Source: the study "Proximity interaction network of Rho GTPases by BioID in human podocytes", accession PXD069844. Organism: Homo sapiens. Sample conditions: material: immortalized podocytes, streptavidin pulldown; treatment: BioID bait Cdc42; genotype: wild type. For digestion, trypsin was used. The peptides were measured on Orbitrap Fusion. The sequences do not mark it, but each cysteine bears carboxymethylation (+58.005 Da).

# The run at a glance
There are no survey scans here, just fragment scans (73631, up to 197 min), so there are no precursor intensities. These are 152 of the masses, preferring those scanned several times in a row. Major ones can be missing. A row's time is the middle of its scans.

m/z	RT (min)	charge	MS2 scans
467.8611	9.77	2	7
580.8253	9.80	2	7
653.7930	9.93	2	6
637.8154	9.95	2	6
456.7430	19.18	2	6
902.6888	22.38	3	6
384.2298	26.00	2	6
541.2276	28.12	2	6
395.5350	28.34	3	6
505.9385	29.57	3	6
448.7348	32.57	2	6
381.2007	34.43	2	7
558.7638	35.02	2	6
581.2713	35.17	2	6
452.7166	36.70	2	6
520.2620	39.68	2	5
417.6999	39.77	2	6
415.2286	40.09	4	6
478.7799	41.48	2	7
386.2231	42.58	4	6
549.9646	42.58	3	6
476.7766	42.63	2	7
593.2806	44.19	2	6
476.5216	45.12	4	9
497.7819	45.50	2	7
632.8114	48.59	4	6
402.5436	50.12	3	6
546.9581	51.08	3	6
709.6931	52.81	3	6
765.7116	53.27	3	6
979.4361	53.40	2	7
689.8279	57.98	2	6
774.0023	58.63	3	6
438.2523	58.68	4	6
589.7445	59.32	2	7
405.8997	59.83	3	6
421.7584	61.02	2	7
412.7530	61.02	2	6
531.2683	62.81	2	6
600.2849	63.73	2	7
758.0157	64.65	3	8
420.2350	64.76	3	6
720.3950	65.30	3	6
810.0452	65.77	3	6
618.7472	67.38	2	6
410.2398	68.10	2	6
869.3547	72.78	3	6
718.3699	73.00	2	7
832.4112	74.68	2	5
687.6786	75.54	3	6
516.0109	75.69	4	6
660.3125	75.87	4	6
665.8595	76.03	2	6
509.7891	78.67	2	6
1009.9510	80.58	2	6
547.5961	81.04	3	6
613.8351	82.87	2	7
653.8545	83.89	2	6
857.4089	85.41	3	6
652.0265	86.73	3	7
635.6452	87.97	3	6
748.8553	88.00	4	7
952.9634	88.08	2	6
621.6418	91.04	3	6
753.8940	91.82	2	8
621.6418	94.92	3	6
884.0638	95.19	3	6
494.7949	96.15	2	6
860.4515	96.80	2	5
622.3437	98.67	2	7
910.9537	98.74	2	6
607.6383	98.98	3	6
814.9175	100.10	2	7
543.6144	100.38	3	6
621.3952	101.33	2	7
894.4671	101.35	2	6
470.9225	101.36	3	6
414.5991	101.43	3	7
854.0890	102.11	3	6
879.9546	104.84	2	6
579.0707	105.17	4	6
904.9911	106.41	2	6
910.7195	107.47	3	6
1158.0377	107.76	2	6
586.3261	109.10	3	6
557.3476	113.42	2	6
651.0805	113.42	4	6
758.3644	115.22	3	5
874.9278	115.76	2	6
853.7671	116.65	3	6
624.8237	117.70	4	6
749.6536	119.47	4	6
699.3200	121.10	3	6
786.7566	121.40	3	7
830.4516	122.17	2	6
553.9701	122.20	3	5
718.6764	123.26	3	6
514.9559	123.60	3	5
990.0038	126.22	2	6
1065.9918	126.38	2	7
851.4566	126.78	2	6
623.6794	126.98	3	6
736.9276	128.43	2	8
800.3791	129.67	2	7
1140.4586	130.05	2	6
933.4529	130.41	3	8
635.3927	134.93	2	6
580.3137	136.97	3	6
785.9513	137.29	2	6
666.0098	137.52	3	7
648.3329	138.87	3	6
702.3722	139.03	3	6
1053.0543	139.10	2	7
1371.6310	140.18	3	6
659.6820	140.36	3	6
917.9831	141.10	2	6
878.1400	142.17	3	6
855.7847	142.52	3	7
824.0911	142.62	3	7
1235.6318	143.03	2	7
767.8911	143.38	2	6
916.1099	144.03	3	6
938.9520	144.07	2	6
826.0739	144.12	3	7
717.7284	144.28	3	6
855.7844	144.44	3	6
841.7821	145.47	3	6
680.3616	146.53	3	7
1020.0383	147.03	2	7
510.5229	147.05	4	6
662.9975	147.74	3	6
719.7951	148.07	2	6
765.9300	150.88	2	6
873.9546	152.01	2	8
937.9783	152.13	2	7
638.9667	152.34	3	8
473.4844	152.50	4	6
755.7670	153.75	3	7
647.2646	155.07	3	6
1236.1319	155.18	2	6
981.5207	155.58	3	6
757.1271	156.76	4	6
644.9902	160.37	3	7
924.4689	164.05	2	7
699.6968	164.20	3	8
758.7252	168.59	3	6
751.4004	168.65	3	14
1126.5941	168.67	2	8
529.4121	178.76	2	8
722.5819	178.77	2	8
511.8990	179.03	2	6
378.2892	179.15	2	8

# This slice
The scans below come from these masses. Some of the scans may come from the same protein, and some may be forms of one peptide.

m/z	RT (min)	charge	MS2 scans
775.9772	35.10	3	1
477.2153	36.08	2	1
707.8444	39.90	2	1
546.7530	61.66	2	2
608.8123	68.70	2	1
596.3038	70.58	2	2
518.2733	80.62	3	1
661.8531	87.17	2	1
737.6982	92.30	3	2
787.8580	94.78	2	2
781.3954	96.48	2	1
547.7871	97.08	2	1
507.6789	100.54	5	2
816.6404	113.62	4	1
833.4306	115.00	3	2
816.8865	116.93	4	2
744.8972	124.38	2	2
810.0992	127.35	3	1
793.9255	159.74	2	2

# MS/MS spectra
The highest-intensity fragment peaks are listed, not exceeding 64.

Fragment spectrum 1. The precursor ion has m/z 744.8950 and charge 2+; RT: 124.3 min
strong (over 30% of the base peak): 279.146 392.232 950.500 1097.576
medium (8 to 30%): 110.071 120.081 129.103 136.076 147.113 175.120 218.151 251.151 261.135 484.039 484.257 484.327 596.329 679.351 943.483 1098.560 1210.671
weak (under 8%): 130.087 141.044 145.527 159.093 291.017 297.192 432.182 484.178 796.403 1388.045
Ion assignments: 147.11 y1, 218.15 y2, 950.50 y9, 1097.58 y10, 1210.67 y11, 279.15 b2, 392.23 b3, 596.33 b5, 796.40 b7, 943.48 b8, 129.10 y1-H2O, 130.09 y1-NH3, 261.14 b2-H2O, 251.15 a2, 110.07 imm. H, 120.08 imm. F
ID: (fo)-IHLFGAEFTQVAK
P(correct): 85%
Lower-ranked matches: none of these - 15%
Protein: Rho GTPase-activating protein 29 (ARHGAP29, Q52LW3)

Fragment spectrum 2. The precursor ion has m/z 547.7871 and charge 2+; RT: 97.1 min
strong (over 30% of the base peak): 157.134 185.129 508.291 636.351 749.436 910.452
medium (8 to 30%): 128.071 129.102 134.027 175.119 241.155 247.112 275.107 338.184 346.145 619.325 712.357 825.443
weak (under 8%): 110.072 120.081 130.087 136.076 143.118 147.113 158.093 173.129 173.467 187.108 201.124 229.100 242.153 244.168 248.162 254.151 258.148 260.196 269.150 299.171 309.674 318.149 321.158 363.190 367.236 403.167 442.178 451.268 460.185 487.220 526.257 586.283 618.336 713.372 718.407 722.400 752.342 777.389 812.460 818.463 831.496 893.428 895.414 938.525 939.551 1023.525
Ion assignments: 175.12 y1, 338.18 y2, 451.27 y3, 508.29 y4, 636.35 y5, 749.44 y6, 910.45 y7, 1023.53 y8, 185.13 b2, 346.15 b3, 158.09 y1-NH3, 321.16 y2-NH3, 619.33 y5-NH3, 893.43 y7-NH3, 157.13 a2, 318.15 a3, 242.15 int. LQ, 247.11 int. LC-CO, 275.11 int. LC, 299.17 int. LQG, 403.17 int. CLQ, 460.19 int. CLQG, 136.08 imm. Y
ID: ALCLQGIYR
P(correct): 99%
Lower-ranked matches: nothing close
Protein: Rho GTPase-activating protein 29 (ARHGAP29, Q52LW3)

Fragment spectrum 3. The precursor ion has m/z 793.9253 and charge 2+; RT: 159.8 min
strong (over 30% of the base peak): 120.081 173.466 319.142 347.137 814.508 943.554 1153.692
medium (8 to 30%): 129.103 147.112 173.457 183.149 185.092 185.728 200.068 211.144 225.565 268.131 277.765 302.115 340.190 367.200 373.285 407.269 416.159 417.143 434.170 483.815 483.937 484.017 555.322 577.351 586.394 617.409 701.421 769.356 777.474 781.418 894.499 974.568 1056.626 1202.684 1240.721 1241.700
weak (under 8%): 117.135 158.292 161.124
Ion assignments: 147.11 y1, 373.29 y3, 586.39 y5, 701.42 y6, 814.51 y7, 943.55 y8, 1056.63 y9, 1153.69 y10, 577.35 y10^2+, 1240.72 y11, 200.07 b2, 347.14 b3, 434.17 b4, 129.10 y1-H2O, 416.16 b4-H2O, 417.14 b4-NH3, 319.14 a3, 183.15 int. PL-CO, 185.09 int. SP, 211.14 int. PL, 340.19 int. PLE, 120.08 imm. F
ID: (fo)-GNFSPLELDNVLLK
P(correct): 85%
Lower-ranked matches: none of these - 15%
Protein: Rho GTPase-activating protein 29 (ARHGAP29, Q52LW3)

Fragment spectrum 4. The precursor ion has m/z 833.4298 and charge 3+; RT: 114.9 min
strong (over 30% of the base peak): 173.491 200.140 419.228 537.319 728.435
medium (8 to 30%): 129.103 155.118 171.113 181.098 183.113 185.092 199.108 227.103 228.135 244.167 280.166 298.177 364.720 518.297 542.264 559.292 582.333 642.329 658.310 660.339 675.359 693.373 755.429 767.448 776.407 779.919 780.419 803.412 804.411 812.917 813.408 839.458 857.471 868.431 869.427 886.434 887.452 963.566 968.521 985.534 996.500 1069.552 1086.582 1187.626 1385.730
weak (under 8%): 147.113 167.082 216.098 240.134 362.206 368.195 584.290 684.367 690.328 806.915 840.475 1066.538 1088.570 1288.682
Ion assignments: 147.11 y1, 362.21 y3, 419.23 y4, 518.30 y5, 728.44 y7, 364.72 y7^2+, 857.47 y8, 985.53 y9, 1086.58 y10, 1187.63 y11, 1288.68 y12, 1385.73 y13, 693.37 y13^2+, 228.14 b2, 887.45 b8, 129.10 y1-H2O, 839.46 y8-H2O, 968.52 y9-NH3, 1069.55 y10-NH3, 684.37 y13-H2O^2+, 200.14 a2, 167.08 int. PS-H2O, 171.11 int. TP-CO, 181.10 int. TP-H2O, 185.09 int. PS, 199.11 int. TP, 216.10 int. NT, 227.10 int. PE, 280.17 int. IPS-H2O, 298.18 int. IPS, 559.29 int. PSIFN, 658.31 int. PTTTQE, 660.34 int. PSIFNT
ID: NIPSIFNTPEPTTTQEPLVGSQK
P(correct): 95%
Lower-ranked matches: nothing close
Protein: HMG box transcription factor BBX (BBX, Q8WY36)

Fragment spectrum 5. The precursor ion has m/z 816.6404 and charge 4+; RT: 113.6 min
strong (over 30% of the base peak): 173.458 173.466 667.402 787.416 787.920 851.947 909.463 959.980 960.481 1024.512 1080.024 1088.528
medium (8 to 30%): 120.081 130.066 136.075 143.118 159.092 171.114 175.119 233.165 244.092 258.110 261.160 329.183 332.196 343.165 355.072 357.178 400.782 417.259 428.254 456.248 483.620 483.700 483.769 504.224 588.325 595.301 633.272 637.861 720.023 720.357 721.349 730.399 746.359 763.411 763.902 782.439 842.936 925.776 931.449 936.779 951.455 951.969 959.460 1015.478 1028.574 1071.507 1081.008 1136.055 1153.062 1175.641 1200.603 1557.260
Ion assignments: 175.12 y1, 417.26 y3, 667.40 y5, 782.44 y6, 1028.57 y8, 1175.64 y9, 588.33 y9^2+, 637.86 y10^2+, 730.40 y12^2+, 787.42 y13^2+, 851.95 y14^2+, 909.46 y15^2+, 959.98 y16^2+, 1024.51 y17^2+, 1088.53 y18^2+, 1153.06 y19^2+, 936.78 y23^3+, 171.11 b2, 343.17 b4, 456.25 b5, 959.46 b9, 842.94 y14-H2O^2+, 951.46 y16-NH3^2+, 1015.48 y17-H2O^2+, 1080.02 y18-NH3^2+, 143.12 a2, 428.25 a5, 244.09 int. EN, 258.11 int. EQ, 357.18 int. AGDL, 504.22 int. PYGW, 633.27 int. PYGWE, 120.08 imm. F, 136.08 imm. Y, 159.09 imm. W, 787.92 y13^2+ isotope, 960.48 y16^2+ isotope
ID: VAGDLPYGWEQETDENGQVFFVDHINKR
P(correct): 99%
Lower-ranked matches: nothing close
Protein: WW domain-containing oxidoreductase (WWOX, Q9NZC7)

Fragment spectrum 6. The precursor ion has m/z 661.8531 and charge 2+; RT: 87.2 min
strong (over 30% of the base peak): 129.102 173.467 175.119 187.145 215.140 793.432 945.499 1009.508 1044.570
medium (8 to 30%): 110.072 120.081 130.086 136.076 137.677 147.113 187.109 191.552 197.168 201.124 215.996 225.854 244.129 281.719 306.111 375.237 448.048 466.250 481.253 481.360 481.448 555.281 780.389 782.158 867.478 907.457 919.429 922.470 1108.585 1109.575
Ion assignments: 175.12 y1, 375.24 y3, 793.43 y7, 922.47 y8, 1009.51 y9, 1108.59 y10, 215.14 b2, 945.50 y9-CH4SO, 1044.57 y10-CH4SO, 187.15 a2
ID: TLVSEGM(ox)LTSLR
P(correct): 99%
Lower-ranked matches: nothing close
Protein: HMG box transcription factor BBX (BBX, Q8WY36)

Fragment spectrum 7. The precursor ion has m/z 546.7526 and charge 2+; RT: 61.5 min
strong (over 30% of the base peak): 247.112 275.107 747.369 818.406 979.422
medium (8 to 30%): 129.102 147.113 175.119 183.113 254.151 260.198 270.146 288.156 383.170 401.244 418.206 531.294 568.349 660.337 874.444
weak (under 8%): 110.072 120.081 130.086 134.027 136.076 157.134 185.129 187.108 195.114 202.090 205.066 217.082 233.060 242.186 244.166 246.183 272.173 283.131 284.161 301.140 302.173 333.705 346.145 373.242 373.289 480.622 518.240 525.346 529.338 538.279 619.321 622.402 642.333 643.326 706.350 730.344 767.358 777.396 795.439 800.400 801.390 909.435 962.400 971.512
Ion assignments: 175.12 y1, 418.21 y3, 531.29 y4, 660.34 y5, 747.37 y6, 818.41 y7, 979.42 y8, 275.11 b2, 346.15 b3, 642.33 y5-H2O, 730.34 y6-NH3, 800.40 y7-H2O, 801.39 y7-NH3, 962.40 y8-NH3, 247.11 a2, 205.07 int. CA-CO, 217.08 int. SE, 233.06 int. CA
ID: ICASEIENR
P(correct): 99%
Lower-ranked matches: nothing close
Protein: Rho GTPase-activating protein 29 (ARHGAP29, Q52LW3)

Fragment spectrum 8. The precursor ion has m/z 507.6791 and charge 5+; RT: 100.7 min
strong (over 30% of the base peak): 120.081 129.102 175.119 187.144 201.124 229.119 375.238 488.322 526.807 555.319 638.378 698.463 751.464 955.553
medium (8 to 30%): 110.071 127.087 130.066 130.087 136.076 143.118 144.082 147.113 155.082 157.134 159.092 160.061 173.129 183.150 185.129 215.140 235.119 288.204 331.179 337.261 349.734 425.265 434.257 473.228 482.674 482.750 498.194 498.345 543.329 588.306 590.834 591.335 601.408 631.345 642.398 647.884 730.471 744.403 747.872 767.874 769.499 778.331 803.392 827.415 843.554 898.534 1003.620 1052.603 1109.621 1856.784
Ion assignments: 175.12 y1, 288.20 y2, 375.24 y3, 488.32 y4, 601.41 y5, 698.46 y6, 349.73 y6^2+, 769.50 y7, 1003.62 y9, 647.88 y11^2+, 215.14 b2, 187.14 a2, 434.26 int. KPHA, 110.07 imm. H, 120.08 imm. F, 136.08 imm. Y, 159.09 imm. W
ID: TLQPQHWTTFYKPHAPIISIR
P(correct): 99%
Lower-ranked matches: nothing close
Protein: Rho GTPase-activating protein 29 (ARHGAP29, Q52LW3)
Looks chimeric with: VEIAGPGFINVHLR, 3+, precursor 507.96. Ions: 229.12 b2, 425.27 y3, 638.38 y5, 751.46 y6, 898.53 y7, 955.55 y8, 1052.60 y9, 1109.62 y10

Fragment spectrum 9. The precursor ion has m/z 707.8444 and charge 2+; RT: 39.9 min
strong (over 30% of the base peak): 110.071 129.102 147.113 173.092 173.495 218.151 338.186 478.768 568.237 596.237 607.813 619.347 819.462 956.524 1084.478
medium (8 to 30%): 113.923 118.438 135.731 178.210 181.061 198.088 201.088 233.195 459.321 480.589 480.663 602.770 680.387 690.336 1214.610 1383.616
Ion assignments: 147.11 y1, 218.15 y2, 619.35 y7, 819.46 y9, 956.52 y10, 478.77 y10^2+, 1214.61 y12, 607.81 y12^2+, 201.09 b2, 596.24 b5, 1084.48 b11, 129.10 y1-H2O, 173.09 a2, 568.24 a5, 338.19 int. HLS, 110.07 imm. H
ID: AEEEHLSSSGGLAK
P(correct): 90%
Lower-ranked matches: nothing close
Protein: Rho GTPase-activating protein 29 (ARHGAP29, Q52LW3)

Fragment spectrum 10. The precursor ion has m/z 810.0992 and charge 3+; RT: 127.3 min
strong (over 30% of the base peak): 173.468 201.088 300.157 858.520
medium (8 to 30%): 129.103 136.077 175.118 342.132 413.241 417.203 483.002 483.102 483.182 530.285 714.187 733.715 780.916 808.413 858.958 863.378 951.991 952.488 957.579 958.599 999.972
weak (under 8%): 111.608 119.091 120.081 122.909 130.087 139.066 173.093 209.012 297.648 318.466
Ion assignments: 858.52 y7, 957.58 y8, 808.41 y14^2+, 951.99 y17^2+, 201.09 b2, 300.16 b3, 413.24 b4, 129.10 y1-H2O, 130.09 y1-NH3, 173.09 a2, 342.13 int. PED, 120.08 imm. F, 952.49 y17^2+ isotope
ID: AEVLISTVGPEDCVVPFLTRPK
P(correct): 90%
Lower-ranked matches: nothing close
Protein: Methionine--tRNA ligase, cytoplasmic (MARS1, P56192)

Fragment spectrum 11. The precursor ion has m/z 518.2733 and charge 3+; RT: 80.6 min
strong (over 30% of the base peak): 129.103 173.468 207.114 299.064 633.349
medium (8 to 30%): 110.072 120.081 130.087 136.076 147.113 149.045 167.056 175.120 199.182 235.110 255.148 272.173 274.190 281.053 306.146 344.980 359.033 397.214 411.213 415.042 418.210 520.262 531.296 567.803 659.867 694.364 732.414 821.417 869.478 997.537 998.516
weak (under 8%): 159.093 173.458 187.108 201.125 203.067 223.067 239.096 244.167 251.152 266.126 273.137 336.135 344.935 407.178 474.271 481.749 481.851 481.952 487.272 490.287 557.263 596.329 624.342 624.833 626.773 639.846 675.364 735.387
Ion assignments: 175.12 y1, 336.14 y2, 407.18 y3, 520.26 y4, 633.35 y5, 732.41 y6, 869.48 y7, 997.54 y9, 567.80 y10^2+, 624.34 y11^2+, 659.87 y12^2+, 235.11 b2, 306.15 b3, 821.42 b8, 411.21 b8^2+, 207.11 a2, 266.13 int. HGA, 110.07 imm. H, 120.08 imm. F
ID: SFALHGAHVILACR
P(correct): 99%
Lower-ranked matches: nothing close
Protein: WW domain-containing oxidoreductase (WWOX, Q9NZC7)

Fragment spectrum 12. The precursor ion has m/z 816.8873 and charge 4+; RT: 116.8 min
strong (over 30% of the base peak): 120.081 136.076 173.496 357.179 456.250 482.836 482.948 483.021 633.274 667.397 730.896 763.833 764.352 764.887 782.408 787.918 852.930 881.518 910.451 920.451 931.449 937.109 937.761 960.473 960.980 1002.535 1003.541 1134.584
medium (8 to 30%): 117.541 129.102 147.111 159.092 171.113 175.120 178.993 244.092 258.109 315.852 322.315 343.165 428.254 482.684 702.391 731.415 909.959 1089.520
Ion assignments: 175.12 y1, 667.40 y5, 881.52 y7, 702.39 y11^2+, 730.90 y12^2+, 787.92 y13^2+, 909.96 y15^2+, 960.47 y16^2+, 937.11 y23^3+, 171.11 b2, 343.17 b4, 456.25 b5, 428.25 a5, 357.18 int. AGDL, 633.27 int. PYGWE, 120.08 imm. F, 136.08 imm. Y, 159.09 imm. W, 960.98 y16^2+ isotope
ID: VAGDLPYGWEQETDENGQ(deam)VFFVDHINKR
P(correct): 35%
Lower-ranked matches: VAGDLPYGWEQETDEN(deam)GQVFFVDHINKR - 30%; VAGDLPYGWEQETDENGQVFFVDHIN(deam)KR - 20%; none of these - 15%
The peaks do not settle the modification site.
Protein: WW domain-containing oxidoreductase (WWOX, Q9NZC7)

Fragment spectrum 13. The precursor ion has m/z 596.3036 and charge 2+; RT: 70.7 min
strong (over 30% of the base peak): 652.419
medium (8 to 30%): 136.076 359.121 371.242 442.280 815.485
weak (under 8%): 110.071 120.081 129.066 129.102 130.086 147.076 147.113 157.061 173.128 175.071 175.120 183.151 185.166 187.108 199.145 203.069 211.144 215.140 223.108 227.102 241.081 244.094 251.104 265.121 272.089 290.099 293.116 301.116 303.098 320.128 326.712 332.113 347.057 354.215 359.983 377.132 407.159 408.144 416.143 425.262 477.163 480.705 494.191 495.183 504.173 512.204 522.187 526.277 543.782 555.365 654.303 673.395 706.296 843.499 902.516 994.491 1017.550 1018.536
Ion assignments: 175.12 y1, 371.24 y3, 442.28 y4, 555.37 y5, 652.42 y6, 326.71 y6^2+, 815.49 y7, 902.52 y8, 1017.55 y9, 175.07 b2, 290.10 b3, 377.13 b4, 354.22 y3-NH3, 543.78 y10-H2O^2+, 157.06 b2-H2O, 272.09 b3-H2O, 359.12 b4-H2O, 522.19 b5-H2O, 147.08 a2, 183.15 int. PL-CO, 203.07 int. SD, 211.14 int. PL, 223.11 int. SY-CO, 251.10 int. SY, 136.08 imm. Y
ID: SSDSYPLAPVR
P(correct): 99%
Lower-ranked matches: nothing close
Protein: Rho GTPase-activating protein 29 (ARHGAP29, Q52LW3)

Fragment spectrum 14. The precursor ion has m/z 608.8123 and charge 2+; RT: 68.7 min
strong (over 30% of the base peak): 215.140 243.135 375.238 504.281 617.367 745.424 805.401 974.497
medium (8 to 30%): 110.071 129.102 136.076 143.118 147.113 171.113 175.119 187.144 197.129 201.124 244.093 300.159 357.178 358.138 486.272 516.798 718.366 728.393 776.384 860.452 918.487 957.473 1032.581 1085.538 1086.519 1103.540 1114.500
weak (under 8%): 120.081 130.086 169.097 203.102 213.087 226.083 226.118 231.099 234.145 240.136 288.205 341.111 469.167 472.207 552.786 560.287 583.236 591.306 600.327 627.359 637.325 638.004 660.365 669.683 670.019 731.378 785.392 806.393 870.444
Ion assignments: 175.12 y1, 288.21 y2, 375.24 y3, 504.28 y4, 617.37 y5, 745.42 y6, 860.45 y7, 974.50 y8, 1103.54 y9, 243.14 b2, 357.18 b3, 472.21 b4, 486.27 y4-H2O, 728.39 y6-NH3, 957.47 y8-NH3, 1085.54 y9-H2O, 1086.52 y9-NH3, 583.24 b5-NH3, 215.14 a2, 201.12 int. SL, 226.08 int. EN-H2O, 244.09 int. EN, 358.14 int. NDQ
ID: LENDQIESLR
P(correct): 99%
Lower-ranked matches: nothing close
Protein: Methionine--tRNA ligase, cytoplasmic (MARS1, P56192)
Looks chimeric with: GLEISGTFTHR, 2+, precursor 609.32. Ions: 171.11 b2, 300.16 b3, 718.37 y6, 805.40 y7, 918.49 y8

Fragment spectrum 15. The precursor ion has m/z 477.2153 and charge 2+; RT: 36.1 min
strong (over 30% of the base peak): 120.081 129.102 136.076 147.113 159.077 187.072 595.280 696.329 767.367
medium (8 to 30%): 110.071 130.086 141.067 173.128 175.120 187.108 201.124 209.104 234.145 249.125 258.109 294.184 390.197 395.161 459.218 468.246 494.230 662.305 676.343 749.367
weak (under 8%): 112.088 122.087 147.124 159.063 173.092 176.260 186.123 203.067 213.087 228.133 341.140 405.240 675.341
Ion assignments: 147.11 y1, 234.15 y2, 395.16 y3, 494.23 y4, 595.28 y5, 696.33 y6, 767.37 y7, 187.07 b2, 258.11 b3, 129.10 y1-H2O, 130.09 y1-NH3, 341.14 b4-H2O, 159.08 a2, 173.09 int. AT, 173.13 int. TV-CO, 201.12 int. TV
ID: DAATTVCSK
P(correct): 99%
Lower-ranked matches: nothing close
Protein: Rho GTPase-activating protein 29 (ARHGAP29, Q52LW3)

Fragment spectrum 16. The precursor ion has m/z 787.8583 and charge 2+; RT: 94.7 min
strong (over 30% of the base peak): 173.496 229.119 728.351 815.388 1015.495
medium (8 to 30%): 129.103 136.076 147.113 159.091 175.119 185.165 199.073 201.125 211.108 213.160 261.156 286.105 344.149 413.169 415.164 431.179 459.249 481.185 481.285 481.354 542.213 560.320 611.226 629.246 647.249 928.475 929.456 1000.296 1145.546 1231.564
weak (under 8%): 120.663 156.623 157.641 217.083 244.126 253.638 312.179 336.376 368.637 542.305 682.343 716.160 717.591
Ion assignments: 175.12 y1, 312.18 y2, 459.25 y3, 728.35 y6, 815.39 y7, 928.48 y8, 1015.50 y9, 1231.56 y11, 229.12 b2, 344.15 b3, 431.18 b4, 647.25 b6, 211.11 b2-H2O, 413.17 b4-H2O, 542.21 b5-H2O, 629.25 b6-H2O, 201.13 a2, 199.07 int. SE-H2O, 217.08 int. SE
ID: (fo)-SLDSESISPGDFHR
P(correct): 85%
Lower-ranked matches: none of these - 15%
Protein: Rho GTPase-activating protein 29 (ARHGAP29, Q52LW3)

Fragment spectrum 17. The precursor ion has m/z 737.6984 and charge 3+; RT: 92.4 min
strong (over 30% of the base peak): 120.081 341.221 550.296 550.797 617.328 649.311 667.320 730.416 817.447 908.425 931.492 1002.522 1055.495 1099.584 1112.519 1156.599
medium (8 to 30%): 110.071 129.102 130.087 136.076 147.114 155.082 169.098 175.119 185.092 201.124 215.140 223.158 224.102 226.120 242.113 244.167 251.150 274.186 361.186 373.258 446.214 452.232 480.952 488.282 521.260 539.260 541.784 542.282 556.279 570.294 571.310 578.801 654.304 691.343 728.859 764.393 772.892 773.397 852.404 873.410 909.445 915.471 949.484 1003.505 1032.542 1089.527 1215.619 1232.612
Ion assignments: 175.12 y1, 274.19 y2, 373.26 y3, 488.28 y4, 617.33 y5, 730.42 y6, 817.45 y7, 931.49 y8, 1002.52 y9, 1099.58 y10, 550.30 y10^2+, 1156.60 y11, 578.80 y11^2+, 772.89 y15^2+, 251.15 b2, 452.23 b4, 539.26 b5, 667.32 b6, 908.43 b9, 1055.50 b10, 1112.52 b11, 541.78 y10-NH3^2+, 570.29 y11-NH3^2+, 649.31 b6-H2O, 223.16 a2, 155.08 int. GP, 169.10 int. PA, 185.09 int. PS, 201.12 int. SL, 224.10 int. PSG-H2O, 226.12 int. QP, 242.11 int. PSG, 110.07 imm. H, 120.08 imm. F, 542.28 y10-NH3^2+ isotope, 550.80 y10^2+ isotope, 773.40 y15^2+ isotope
ID: HLNSSQPSGFGPANSLEDVVR
P(correct): 99%
Lower-ranked matches: nothing close
Protein: Rho GTPase-activating protein 29 (ARHGAP29, Q52LW3)

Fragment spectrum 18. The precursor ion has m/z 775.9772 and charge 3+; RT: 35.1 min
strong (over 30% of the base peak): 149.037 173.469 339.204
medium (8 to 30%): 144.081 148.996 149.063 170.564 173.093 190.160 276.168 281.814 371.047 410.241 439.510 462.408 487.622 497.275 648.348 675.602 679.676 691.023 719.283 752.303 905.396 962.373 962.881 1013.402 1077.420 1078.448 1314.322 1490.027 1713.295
Ion assignments: 276.17 y2, 962.37 y16^2+, 675.60 y17^3+, 1077.42 y18^2+, 752.30 y19^3+, 173.09 b2, 962.88 y16^2+ isotope
ID: ATETDCNDKCSHNTEVGETR
P(correct): 60%
Lower-ranked matches: none of these - 40%
Protein: HMG box transcription factor BBX (BBX, Q8WY36), if the peptide is right

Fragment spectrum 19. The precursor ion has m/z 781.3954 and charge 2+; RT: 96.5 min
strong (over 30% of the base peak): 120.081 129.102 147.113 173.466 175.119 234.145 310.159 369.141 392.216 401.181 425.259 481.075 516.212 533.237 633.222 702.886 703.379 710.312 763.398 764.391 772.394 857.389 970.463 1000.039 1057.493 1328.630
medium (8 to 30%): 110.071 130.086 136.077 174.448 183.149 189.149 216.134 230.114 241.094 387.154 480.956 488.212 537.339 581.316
Ion assignments: 147.11 y1, 234.15 y2, 392.22 y4, 581.32 y11^2+, 702.89 y13^2+, 401.18 b3, 710.31 b6, 857.39 b7, 970.46 b8, 1057.49 b9, 1328.63 b12, 129.10 y1-H2O, 130.09 y1-NH3, 216.13 y2-H2O, 772.39 precursor-H2O^2+, 120.08 imm. F
ID: (fo)-ESRPPDFISISASK
P(correct): 80%
Lower-ranked matches: none of these - 20%
Protein: HMG box transcription factor BBX (BBX, Q8WY36), if the peptide is right

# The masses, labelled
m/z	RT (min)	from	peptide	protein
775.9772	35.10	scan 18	ATETDCNDKCSHNTEVGETR (uncertain)	BBX, if the peptide is right
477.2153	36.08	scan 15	DAATTVCSK	ARHGAP29
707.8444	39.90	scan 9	AEEEHLSSSGGLAK	ARHGAP29
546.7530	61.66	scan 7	ICASEIENR	ARHGAP29
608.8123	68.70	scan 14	LENDQIESLR	MARS1
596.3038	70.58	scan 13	SSDSYPLAPVR	ARHGAP29
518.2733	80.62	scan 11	SFALHGAHVILACR	WWOX
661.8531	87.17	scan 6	TLVSEGM(ox)LTSLR	BBX
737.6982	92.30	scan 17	HLNSSQPSGFGPANSLEDVVR	ARHGAP29
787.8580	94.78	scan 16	(fo)-SLDSESISPGDFHR	ARHGAP29
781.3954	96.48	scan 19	(fo)-ESRPPDFISISASK (uncertain)	BBX, if the peptide is right
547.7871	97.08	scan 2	ALCLQGIYR	ARHGAP29
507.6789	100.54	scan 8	TLQPQHWTTFYKPHAPIISIR	ARHGAP29
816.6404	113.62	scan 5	VAGDLPYGWEQETDENGQVFFVDHINKR	WWOX
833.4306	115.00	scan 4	NIPSIFNTPEPTTTQEPLVGSQK	BBX
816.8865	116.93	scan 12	VAGDLPYGWEQETDENGQ(deam)VFFVDHINKR (site uncertain)	WWOX
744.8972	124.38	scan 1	(fo)-IHLFGAEFTQVAK	ARHGAP29
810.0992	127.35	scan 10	AEVLISTVGPEDCVVPFLTRPK	MARS1
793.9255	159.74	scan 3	(fo)-GNFSPLELDNVLLK	ARHGAP29

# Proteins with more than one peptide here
- Scans 1, 2, 3, 7, 8, 9, 13, 15, 16 and 17: 10 peptides of Rho GTPase-activating protein 29 (ARHGAP29, Q52LW3). These scans cover residues 187-200, 349-362, 485-505, 552-565, 666-678, 690-707, 1060-1068, 1143-1153 and 1157-1177 of its 1261 residues.
- Scans 4 and 6: 2 peptides of HMG box transcription factor BBX (BBX, Q8WY36). These scans cover residues 622-633 and 802-824 of its 941 residues. Scans 18 and 19 may belong here too.
- Scans 5, 11 and 12: 2 peptides of WW domain-containing oxidoreductase (WWOX, Q9NZC7). These scans cover residues 55-82 and 143-156 of its 414 residues.
- Scans 10 and 14: 2 peptides of Methionine--tRNA ligase, cytoplasmic (MARS1, P56192). These scans cover residues 26-47 and 805-814 of its 900 residues.